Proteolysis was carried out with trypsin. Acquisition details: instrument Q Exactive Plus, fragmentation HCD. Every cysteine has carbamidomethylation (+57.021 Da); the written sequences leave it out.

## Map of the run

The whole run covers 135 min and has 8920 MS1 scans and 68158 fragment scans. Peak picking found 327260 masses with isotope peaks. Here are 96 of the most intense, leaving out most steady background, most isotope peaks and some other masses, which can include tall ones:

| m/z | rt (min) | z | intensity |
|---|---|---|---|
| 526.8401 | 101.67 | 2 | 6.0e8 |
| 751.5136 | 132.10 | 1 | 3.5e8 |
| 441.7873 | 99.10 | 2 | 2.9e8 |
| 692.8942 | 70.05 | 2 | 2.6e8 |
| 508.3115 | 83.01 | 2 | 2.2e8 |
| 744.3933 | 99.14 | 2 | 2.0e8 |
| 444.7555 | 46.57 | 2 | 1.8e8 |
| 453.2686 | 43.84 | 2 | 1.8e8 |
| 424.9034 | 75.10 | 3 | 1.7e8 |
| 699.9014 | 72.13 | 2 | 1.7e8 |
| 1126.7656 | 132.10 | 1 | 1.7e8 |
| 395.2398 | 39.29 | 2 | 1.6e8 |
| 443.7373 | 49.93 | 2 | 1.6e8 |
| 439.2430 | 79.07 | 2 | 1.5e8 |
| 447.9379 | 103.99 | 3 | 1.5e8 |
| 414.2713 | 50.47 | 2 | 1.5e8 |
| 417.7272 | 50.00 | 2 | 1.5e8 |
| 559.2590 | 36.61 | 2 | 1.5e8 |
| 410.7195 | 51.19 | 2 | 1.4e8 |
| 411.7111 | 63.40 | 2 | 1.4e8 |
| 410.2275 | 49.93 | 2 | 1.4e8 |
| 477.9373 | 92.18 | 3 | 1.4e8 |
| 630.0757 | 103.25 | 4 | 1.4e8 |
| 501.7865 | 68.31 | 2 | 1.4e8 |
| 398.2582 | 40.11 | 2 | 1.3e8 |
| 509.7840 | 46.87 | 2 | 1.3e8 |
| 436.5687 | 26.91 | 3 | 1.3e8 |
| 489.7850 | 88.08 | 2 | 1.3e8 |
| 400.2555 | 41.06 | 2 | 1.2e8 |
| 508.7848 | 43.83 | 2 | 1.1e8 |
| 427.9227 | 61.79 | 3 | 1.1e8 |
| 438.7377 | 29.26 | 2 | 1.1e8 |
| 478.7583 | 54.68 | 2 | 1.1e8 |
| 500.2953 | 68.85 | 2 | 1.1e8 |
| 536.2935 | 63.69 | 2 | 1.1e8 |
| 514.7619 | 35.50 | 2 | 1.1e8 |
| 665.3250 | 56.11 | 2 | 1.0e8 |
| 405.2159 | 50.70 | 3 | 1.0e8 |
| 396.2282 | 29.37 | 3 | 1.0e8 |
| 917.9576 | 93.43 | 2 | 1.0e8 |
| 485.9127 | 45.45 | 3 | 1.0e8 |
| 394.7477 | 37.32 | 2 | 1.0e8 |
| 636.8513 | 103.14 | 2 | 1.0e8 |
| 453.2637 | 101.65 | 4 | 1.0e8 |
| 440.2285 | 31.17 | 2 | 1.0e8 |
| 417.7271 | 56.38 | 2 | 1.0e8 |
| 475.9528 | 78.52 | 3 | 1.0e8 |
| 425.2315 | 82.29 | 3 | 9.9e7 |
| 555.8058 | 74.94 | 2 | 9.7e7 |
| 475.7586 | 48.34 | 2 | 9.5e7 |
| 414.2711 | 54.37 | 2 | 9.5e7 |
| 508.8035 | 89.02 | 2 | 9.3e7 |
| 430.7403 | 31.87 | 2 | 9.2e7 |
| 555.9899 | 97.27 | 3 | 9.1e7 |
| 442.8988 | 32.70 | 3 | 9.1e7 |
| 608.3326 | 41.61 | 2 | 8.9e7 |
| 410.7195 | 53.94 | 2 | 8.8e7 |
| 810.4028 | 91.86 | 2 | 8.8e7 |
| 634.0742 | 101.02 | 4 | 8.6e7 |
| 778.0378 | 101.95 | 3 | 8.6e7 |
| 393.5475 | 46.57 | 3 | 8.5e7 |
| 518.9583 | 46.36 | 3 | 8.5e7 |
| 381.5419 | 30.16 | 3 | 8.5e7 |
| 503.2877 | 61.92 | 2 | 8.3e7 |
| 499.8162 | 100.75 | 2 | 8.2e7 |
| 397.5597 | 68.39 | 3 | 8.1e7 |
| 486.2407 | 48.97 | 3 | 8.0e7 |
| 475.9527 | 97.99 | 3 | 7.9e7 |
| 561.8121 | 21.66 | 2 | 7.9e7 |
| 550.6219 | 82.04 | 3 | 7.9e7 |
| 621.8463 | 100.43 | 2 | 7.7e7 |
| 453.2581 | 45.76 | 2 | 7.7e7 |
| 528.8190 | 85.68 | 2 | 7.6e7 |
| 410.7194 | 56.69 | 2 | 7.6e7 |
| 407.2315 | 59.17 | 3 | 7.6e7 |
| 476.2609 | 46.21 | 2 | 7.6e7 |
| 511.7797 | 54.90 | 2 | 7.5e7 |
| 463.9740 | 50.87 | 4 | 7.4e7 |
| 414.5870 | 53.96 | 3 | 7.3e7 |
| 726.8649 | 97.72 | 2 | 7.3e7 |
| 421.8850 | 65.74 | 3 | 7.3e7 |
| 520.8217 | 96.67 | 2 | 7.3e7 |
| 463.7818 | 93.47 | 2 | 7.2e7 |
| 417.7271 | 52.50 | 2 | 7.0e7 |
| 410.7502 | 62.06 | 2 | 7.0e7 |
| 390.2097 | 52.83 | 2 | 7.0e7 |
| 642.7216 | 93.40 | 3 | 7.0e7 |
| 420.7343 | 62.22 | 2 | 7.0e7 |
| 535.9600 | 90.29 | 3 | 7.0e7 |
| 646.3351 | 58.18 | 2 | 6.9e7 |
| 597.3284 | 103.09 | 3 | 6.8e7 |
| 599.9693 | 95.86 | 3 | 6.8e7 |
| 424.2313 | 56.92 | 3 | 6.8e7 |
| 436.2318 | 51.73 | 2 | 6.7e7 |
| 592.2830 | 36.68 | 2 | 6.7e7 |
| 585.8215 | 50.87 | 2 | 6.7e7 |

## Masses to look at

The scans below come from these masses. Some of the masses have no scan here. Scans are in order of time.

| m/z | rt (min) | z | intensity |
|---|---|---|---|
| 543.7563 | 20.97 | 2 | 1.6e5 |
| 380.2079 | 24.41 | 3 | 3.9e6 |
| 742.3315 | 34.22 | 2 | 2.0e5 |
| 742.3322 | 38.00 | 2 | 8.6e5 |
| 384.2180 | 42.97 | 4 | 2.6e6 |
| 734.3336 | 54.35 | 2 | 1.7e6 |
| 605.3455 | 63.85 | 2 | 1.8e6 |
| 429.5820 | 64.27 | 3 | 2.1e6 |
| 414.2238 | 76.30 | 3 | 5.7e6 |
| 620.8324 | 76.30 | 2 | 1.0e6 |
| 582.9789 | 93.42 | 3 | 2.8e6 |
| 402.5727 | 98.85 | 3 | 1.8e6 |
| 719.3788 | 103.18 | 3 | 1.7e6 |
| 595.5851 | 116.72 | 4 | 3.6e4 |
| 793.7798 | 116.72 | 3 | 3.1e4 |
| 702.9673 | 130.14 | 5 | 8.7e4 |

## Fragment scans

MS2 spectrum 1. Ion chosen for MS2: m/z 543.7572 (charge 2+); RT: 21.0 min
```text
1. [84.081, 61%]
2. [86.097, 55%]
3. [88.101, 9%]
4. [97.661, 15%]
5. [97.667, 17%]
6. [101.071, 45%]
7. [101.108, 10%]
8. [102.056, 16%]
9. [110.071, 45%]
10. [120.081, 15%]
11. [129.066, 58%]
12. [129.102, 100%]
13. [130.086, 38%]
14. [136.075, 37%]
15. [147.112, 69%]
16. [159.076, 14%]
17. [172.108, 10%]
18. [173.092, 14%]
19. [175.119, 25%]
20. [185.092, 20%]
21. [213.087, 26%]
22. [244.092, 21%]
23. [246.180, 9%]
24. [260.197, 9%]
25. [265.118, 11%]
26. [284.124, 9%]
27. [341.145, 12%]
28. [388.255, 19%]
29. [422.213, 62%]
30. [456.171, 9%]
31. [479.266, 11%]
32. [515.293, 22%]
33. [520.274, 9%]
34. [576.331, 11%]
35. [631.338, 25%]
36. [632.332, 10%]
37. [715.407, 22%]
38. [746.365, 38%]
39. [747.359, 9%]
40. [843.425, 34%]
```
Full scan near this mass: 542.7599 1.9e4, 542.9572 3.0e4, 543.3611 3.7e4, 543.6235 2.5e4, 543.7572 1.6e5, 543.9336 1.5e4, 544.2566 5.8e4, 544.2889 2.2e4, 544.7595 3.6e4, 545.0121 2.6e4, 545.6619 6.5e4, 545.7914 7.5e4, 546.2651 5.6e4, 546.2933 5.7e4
First choice: QDPDDDLLR - 0.60; or another sequence or form - 0.40
Marked peaks: 422.21: y7^2 | 86.10: Imm-L/I | 101.07: a1 | 746.37: y6 | 843.43: y7 | 631.34: y5 | 175.12: y1 | 244.09: b2 | 341.15: b3 | 456.17: b4

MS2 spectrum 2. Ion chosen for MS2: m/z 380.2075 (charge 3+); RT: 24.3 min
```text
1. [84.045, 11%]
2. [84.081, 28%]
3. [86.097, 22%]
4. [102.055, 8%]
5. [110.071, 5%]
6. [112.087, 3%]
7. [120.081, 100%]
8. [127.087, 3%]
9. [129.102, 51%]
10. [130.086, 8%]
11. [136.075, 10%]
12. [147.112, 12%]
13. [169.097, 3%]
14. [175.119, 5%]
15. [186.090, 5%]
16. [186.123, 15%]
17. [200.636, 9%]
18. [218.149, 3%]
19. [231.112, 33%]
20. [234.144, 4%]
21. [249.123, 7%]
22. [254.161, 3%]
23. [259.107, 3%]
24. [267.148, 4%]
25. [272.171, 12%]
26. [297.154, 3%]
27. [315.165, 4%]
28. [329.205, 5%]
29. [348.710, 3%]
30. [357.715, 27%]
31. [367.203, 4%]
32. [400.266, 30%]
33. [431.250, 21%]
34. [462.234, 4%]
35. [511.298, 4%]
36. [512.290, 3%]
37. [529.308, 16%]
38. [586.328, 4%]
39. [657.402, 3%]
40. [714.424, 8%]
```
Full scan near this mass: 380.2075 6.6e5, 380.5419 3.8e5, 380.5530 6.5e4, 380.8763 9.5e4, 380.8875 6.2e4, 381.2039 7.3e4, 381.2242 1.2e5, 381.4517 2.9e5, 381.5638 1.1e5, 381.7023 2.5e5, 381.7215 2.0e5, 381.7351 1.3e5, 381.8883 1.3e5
First choice: EFFGKEPRK via the M+1 peak - 0.99
Marked peaks: 120.08: Imm-F | 129.10: y1-H2O | 400.27: y3 | 84.08: Imm-K-NH3 | 357.72: y6^2 | 431.25: y7^2 | 529.31: y4 | 186.12: int. GK | 147.11: y1 | 84.05: Imm-E-H2O | 200.64: y3^2 | 130.09: y1-NH3 | 102.06: a1 | 714.42: y6 | 249.12: a2 | 329.21: y5^2 | 462.23: int. FGKE | 315.17: int. GKE | 511.30: y4-H2O | 254.16: int. PR | 259.11: b2-H2O | 348.71: y6-H2O^2 | 657.40: y5 | 297.15: int. GKE-H2O | 112.09: Imm-R-NH3

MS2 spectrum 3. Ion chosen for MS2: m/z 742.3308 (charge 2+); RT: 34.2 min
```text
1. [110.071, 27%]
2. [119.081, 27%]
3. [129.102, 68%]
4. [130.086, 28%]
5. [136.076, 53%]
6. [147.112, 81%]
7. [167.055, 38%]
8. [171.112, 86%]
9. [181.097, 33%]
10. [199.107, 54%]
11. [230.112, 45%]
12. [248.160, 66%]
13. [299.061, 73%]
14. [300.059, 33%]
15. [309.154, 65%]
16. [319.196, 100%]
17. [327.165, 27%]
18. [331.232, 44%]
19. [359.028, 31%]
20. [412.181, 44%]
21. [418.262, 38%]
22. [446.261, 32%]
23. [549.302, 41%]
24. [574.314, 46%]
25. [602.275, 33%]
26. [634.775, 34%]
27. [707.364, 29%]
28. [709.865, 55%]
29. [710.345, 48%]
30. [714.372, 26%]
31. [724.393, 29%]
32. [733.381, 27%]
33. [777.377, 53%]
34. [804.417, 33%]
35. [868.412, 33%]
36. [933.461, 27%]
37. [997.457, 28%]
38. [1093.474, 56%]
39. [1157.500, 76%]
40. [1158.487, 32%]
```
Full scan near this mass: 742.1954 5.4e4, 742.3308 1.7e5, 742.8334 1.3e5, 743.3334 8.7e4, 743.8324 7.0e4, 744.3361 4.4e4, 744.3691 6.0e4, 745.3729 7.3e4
First choice: PTQCEAM[+15.9949]TMVATK - 0.95
Marked peaks: 319.20: y3 | 171.11: a2 | 147.11: y1 | 1157.50: y10 | 129.10: y1-H2O | 248.16: y2 | 309.15: b3-H2O | 199.11: b2 | 230.11: int. TQ | 549.30: y5 | 418.26: y4 | 634.78: y11-NH3^2 | 868.41: y8 | 181.10: b2-H2O | 997.46: y9 | 130.09: y1-NH3 | 327.17: b3 | 933.46: y9-CH4SO

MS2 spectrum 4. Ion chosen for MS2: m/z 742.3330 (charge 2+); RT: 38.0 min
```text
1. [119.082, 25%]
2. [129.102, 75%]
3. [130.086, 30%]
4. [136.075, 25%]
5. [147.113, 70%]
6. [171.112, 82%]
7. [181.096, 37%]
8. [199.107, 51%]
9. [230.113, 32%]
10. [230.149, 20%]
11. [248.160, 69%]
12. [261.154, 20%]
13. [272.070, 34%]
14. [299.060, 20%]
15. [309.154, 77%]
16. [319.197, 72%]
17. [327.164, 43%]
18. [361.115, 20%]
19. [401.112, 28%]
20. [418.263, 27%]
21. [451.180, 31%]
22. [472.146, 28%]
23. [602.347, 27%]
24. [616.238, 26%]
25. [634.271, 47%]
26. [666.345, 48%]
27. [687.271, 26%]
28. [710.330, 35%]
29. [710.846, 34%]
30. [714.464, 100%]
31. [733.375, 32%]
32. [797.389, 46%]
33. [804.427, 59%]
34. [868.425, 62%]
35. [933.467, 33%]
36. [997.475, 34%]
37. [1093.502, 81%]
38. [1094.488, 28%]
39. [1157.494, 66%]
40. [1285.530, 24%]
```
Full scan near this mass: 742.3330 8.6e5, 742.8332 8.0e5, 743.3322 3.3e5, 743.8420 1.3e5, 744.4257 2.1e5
Same precursor as scan 3, but 4 min later. A modification may sit on another residue here, which would move the fragments between the two sites. Shared peaks include scan 3's b3, y1, y2, y3, y4, y8, y9 and y10.
First choice: PTQCEAMTM[+15.9949]VATK - 0.98
Marked peaks: 171.11: a2 | 1093.50: y10-CH4SO | 309.15: b3-H2O | 129.10: y1-H2O | 319.20: y3 | 147.11: y1 | 248.16: y2 | 1157.49: y10 | 868.43: y8 | 804.43: y8-CH4SO | 199.11: b2 | 666.35: y6 | 634.27: y11-H2O^2 | 797.39: y7 | 327.16: b3 | 181.10: b2-H2O | 710.33: prec-CH4SO^2 | 997.48: y9 | 933.47: y9-CH4SO | 230.11: int. TQ | 130.09: y1-NH3 | 418.26: y4 | 602.35: y6-CH4SO | 687.27: b6 | 616.24: b5 | 361.12: int. CEA | 230.15: y2-H2O

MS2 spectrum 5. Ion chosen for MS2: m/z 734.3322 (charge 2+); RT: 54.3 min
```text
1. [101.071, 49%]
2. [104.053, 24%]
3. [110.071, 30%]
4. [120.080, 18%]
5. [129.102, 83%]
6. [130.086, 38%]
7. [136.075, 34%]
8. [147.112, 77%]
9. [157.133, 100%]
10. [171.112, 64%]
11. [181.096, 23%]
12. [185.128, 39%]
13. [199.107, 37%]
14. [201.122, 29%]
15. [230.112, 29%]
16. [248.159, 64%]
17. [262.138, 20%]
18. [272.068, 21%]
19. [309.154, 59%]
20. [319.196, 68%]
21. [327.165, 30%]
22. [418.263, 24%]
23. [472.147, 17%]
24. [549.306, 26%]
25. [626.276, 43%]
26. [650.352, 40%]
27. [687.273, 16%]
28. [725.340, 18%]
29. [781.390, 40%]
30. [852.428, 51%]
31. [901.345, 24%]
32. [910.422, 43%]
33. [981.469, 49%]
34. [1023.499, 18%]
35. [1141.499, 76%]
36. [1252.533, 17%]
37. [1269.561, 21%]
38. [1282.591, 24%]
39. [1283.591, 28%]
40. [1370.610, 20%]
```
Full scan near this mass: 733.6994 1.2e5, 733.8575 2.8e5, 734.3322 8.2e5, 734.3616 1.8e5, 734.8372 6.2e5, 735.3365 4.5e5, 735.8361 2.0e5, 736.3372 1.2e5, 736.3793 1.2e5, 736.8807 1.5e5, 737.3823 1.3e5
Against scan 3, this peptide measures about 16.00 Da lighter. Shared peaks include scan 3's b2, b3, y1, y2, y3, y4 and y5. Shifted by that mass: scan 3's y8 to 852.43, y9 to 981.47, y10 to 1141.50.
First choice: PTQCEAMTMVATK - 0.99
Marked peaks: 129.10: y1-H2O | 147.11: y1 | 1141.50: y10 | 319.20: y3 | 171.11: a2 | 248.16: y2 | 309.15: b3-H2O | 852.43: y8 | 101.07: Imm-Q | 981.47: y9 | 626.28: y11-H2O^2 | 650.35: y6 | 781.39: y7 | 130.09: y1-NH3 | 199.11: b2 | 327.17: b3 | 230.11: int. TQ | 549.31: y5 | 418.26: y4 | 901.35: b8-H2O | 104.05: Imm-M | 181.10: b2-H2O | 1269.56: y11 | 1370.61: y12 | 1252.53: y11-NH3 | 687.27: b6

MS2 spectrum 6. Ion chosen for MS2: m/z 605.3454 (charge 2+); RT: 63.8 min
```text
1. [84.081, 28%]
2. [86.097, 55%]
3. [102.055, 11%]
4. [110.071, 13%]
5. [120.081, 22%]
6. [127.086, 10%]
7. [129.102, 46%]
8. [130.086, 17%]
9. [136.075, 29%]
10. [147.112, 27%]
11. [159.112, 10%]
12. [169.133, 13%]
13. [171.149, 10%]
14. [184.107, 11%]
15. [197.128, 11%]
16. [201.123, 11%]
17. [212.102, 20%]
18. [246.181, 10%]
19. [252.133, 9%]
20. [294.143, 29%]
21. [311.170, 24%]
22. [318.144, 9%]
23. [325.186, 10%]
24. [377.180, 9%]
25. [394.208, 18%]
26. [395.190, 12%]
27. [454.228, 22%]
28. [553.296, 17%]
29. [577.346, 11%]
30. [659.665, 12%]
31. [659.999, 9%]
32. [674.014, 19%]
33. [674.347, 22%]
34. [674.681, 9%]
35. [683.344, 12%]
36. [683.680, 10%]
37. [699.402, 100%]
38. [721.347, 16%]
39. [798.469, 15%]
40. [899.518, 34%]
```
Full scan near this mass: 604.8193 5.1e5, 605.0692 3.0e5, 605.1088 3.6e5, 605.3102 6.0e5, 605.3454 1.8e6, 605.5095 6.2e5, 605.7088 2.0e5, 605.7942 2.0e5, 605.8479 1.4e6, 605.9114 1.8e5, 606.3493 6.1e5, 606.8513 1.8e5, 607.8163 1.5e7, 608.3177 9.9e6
First choice: NPVTVPAGVEVK - 0.99
Marked peaks: 699.40: y7 | 129.10: y1-H2O | 899.52: y9 | 294.14: b3-NH3 | 84.08: Imm-K-NH3 | 147.11: y1 | 311.17: b3 | 454.23: int. PAGVE | 212.10: b2 | 394.21: b4-H2O | 553.30: int. PAGVEV | 130.09: y1-NH3 | 798.47: y8 | 169.13: int. PV-CO | 395.19: b4-NH3 | 184.11: a2 | 197.13: int. PV | 201.12: int. VT | 102.06: Imm-E | 246.18: y2 | 325.19: int. VPAG

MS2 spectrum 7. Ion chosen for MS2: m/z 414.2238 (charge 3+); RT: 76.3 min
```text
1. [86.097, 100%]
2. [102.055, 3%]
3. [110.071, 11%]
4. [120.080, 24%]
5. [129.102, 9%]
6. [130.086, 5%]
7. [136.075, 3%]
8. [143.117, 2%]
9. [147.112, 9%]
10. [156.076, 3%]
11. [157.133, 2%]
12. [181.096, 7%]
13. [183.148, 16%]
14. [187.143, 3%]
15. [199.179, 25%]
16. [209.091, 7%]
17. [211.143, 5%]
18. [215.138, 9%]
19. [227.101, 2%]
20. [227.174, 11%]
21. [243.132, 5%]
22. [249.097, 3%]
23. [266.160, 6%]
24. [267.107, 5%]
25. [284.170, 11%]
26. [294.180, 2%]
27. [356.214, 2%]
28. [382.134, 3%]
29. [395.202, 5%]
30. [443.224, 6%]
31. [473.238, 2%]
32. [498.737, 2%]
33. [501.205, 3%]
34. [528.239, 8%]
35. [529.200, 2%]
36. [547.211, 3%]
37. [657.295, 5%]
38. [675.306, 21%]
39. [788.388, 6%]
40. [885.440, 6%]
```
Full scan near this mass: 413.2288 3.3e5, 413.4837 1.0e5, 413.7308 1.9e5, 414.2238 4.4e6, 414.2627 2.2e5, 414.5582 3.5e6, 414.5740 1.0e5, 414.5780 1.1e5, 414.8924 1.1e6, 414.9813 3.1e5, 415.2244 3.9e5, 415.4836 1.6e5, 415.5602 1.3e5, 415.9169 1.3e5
First choice: LLEPIFDEHK - 0.99
Marked peaks: 86.10: Imm-L/I | 199.18: a2 | 120.08: Imm-F | 675.31: y5 | 183.15: int. PI-CO | 110.07: Imm-H | 227.17: b2 | 284.17: y2 | 215.14: int. LE-CO | 147.11: y1 | 129.10: y1-H2O | 528.24: y4 | 209.09: int. EP-H2O | 788.39: y6 | 885.44: y7 | 266.16: y2-H2O | 443.22: y7^2 | 211.14: int. PI | 395.20: y3-H2O | 130.09: y1-NH3 | 267.11: int. EH | 243.13: int. LE | 657.30: y5-H2O | 102.06: Imm-E | 249.10: int. EH-H2O | 382.13: int. DEH | 498.74: y8-H2O^2 | 356.21: b3 | 529.20: int. FDEH | 227.10: int. EP | 473.24: int. PIFD

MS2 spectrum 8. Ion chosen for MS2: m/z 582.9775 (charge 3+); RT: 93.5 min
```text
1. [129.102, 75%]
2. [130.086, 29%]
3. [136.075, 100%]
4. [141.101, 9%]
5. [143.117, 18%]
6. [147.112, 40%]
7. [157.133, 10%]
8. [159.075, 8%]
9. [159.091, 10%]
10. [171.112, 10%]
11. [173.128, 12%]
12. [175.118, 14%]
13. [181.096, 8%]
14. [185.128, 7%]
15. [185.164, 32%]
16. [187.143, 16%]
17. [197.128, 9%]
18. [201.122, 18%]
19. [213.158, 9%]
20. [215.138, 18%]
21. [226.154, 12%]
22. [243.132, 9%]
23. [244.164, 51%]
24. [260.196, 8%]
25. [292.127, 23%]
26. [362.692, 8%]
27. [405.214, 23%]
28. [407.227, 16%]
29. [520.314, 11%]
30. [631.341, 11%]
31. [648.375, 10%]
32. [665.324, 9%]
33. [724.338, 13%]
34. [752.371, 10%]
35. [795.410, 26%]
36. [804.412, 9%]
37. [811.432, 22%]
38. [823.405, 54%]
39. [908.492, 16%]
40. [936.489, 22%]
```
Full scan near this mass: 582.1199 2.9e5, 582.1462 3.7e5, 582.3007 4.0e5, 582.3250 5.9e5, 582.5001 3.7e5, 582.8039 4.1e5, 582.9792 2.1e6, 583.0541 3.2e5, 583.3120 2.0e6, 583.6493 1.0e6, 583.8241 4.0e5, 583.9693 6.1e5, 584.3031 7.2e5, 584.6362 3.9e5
First choice: VGFREYAIYQIYPK - 0.99
Marked peaks: 136.08: Imm-Y | 129.10: a2 | 823.41: b7 | 244.16: y2 | 147.11: y1 | 130.09: y1-NH3 | 795.41: a7 | 405.21: int. IYQ | 292.13: int. YQ | 936.49: b8 | 811.43: y6 | 407.23: y3 | 908.49: a8 | 226.15: y2-H2O | 520.31: y4 | 631.34: y5-NH3 | 157.13: int. AI-CO | 752.37: b6 | 648.38: y5 | 185.13: int. AI

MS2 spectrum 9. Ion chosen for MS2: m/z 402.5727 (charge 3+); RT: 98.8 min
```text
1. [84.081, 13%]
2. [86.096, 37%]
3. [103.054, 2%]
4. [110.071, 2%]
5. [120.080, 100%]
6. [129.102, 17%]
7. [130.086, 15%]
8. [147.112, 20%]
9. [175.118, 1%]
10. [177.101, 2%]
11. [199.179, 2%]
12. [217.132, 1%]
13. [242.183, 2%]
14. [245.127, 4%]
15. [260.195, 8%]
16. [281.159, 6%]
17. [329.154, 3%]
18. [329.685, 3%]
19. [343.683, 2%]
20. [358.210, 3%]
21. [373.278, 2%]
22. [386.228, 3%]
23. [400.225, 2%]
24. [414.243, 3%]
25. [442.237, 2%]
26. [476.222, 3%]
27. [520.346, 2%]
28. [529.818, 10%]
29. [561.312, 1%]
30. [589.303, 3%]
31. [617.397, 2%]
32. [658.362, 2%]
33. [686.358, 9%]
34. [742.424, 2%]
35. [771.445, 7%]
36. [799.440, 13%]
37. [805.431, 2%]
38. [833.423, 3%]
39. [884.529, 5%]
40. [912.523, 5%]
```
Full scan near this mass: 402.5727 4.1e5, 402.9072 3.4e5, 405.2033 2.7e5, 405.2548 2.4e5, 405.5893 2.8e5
First choice: FGDRLPFLLK - 0.99
Marked peaks: 120.08: Imm-F | 86.10: Imm-L/I | 147.11: y1 | 129.10: y1-H2O | 130.09: y1-NH3 | 84.08: Imm-K-NH3 | 529.82: y9^2 | 686.36: b6 | 260.20: y2 | 245.13: int. PF | 833.42: b7 | 476.22: b4 | 589.30: b5 | 329.15: int. GDR | 358.21: int. LPF | 343.68: b6^2 | 373.28: y3 | 617.40: y5 | 442.24: int. GDRL | 658.36: a6 | 242.18: y2-H2O | 520.35: y4 | 805.43: a7 | 177.10: a2 | 561.31: a5 | 217.13: int. PF-CO

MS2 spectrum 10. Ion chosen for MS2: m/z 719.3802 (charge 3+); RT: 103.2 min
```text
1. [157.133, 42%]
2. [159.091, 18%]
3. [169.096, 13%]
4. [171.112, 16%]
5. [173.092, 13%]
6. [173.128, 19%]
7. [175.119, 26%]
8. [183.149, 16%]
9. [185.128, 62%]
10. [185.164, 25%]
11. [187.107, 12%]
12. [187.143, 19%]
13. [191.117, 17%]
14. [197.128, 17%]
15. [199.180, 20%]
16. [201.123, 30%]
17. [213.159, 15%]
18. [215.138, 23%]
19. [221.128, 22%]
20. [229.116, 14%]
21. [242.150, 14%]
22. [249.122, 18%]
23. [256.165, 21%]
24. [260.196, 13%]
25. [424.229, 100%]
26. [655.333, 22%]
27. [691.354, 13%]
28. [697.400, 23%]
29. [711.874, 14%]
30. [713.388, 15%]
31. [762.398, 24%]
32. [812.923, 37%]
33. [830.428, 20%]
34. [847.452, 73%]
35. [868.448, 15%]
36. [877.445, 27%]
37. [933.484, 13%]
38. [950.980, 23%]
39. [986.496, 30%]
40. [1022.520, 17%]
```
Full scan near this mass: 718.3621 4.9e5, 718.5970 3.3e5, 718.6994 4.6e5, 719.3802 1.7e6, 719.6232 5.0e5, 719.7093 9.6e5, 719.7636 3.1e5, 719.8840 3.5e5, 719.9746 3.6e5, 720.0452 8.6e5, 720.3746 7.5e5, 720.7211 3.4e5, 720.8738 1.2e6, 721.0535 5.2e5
First choice: LAAFETTIIAYDPYANRAR - 0.90
Marked peaks: 424.23: y7^2 | 847.45: b8 | 185.13: b2 | 157.13: a2 | 812.92: y14^2 | 986.50: y17^2 | 877.45: y15^2 | 175.12: y1 | 762.40: y13^2 | 950.98: y16^2 | 215.14: int. TI | 655.33: y11^2 | 256.17: b3 | 830.43: y7-NH3 | 187.14: int. TI-CO | 197.13: int. TI-H2O | 868.45: y15-H2O^2 | 711.87: y12^2

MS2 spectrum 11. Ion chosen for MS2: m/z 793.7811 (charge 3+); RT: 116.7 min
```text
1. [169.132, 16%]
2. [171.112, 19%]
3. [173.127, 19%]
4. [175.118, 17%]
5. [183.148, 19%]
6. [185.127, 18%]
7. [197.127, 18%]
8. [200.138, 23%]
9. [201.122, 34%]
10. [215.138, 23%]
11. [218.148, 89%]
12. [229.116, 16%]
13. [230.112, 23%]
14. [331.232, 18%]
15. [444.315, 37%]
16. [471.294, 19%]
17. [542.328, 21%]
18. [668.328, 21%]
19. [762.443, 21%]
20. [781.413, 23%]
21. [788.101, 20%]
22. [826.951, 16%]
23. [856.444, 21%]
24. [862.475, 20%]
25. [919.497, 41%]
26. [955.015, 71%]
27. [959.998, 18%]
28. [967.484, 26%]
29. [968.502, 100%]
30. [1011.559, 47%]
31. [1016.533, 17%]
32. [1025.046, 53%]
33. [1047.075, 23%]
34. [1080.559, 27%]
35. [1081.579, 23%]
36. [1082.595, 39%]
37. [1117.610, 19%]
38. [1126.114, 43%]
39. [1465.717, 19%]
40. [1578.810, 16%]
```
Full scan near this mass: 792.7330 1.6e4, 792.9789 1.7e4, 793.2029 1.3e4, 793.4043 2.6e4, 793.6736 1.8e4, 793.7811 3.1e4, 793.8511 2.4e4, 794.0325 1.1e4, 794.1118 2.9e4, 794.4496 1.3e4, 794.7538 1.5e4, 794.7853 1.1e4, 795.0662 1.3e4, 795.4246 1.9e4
First choice: KSAALANAELGELPRDIADLIAK - 0.99
Marked peaks: 968.50: b19^2 | 218.15: y2 | 955.02: y18^2 | 1025.05: b20^2 | 1011.56: y19^2 | 1126.11: y22^2 | 919.50: y17^2 | 1082.60: y21^2 | 444.32: y4 | 201.12: y2-NH3 | 1081.58: b21^2 | 1047.08: y20^2 | 200.14: y2-H2O | 230.11: int. SAA | 542.33: b6 | 668.33: int. PRDIAD | 856.44: b9 | 762.44: y14^2 | 862.48: y16^2 | 788.10: prec-NH3^3 | 1117.61: y22-NH3^2 | 171.11: int. LG | 471.29: b5 | 185.13: int. AL | 331.23: y3 | 960.00: b19-NH3^2 | 1016.53: b20-NH3^2 | 826.95: y15^2 | 229.12: int. DI

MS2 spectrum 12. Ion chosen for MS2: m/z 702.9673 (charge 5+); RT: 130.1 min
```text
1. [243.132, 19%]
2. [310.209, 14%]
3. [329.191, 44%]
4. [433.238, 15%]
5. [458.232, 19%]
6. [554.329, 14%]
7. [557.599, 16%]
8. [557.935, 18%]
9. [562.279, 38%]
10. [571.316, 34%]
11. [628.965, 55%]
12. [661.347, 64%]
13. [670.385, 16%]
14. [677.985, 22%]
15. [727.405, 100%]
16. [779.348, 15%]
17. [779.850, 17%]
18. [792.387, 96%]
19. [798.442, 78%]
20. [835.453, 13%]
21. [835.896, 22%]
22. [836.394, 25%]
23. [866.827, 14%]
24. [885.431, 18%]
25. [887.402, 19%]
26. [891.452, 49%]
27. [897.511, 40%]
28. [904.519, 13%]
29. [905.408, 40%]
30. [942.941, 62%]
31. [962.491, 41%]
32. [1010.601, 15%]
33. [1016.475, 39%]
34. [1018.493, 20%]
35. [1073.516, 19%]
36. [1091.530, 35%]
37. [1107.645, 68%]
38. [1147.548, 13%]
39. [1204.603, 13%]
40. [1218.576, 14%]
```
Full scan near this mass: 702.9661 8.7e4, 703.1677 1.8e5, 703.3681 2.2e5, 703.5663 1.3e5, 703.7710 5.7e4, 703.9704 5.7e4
First choice: HYAEHVDKPFFGELVDFITSAPLVAGVIEGPR - 0.90
Marked peaks: 727.41: y7 | 798.44: y8 | 1107.65: y11 | 942.94: b16^2 | 628.97: b16^3 | 329.19: y3 | 897.51: y9 | 1016.48: b17^2 | 571.32: y5 | 836.39: b14^2+i | 835.90: b14^2 | 677.99: b17^3 | 458.23: y4 | 243.13: int. EL | 885.43: b15^2 | 557.94: b14^3+i | 779.85: b13^2+i | 670.39: y6 | 557.60: b14^3 | 1010.60: y10 | 779.35: b13^2 | 554.33: y11^2 | 310.21: int. PLV

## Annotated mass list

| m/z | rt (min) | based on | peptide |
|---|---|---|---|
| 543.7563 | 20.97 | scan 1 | QDPDDDLLR (uncertain) |
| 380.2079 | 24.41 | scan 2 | EFFGKEPRK via the M+1 peak |
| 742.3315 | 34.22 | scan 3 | PTQCEAM[+15.9949]TMVATK |
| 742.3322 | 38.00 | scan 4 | PTQCEAMTM[+15.9949]VATK |
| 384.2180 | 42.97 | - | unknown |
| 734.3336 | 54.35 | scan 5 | PTQCEAMTMVATK |
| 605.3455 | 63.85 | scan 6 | NPVTVPAGVEVK |
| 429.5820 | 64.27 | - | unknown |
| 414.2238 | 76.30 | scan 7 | LLEPIFDEHK |
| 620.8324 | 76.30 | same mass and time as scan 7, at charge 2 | LLEPIFDEHK |
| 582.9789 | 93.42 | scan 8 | VGFREYAIYQIYPK |
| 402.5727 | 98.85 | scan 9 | FGDRLPFLLK |
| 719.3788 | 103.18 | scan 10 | LAAFETTIIAYDPYANRAR |
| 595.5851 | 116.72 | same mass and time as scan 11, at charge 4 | KSAALANAELGELPRDIADLIAK |
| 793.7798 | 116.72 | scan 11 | KSAALANAELGELPRDIADLIAK |
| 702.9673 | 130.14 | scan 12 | HYAEHVDKPFFGELVDFITSAPLVAGVIEGPR |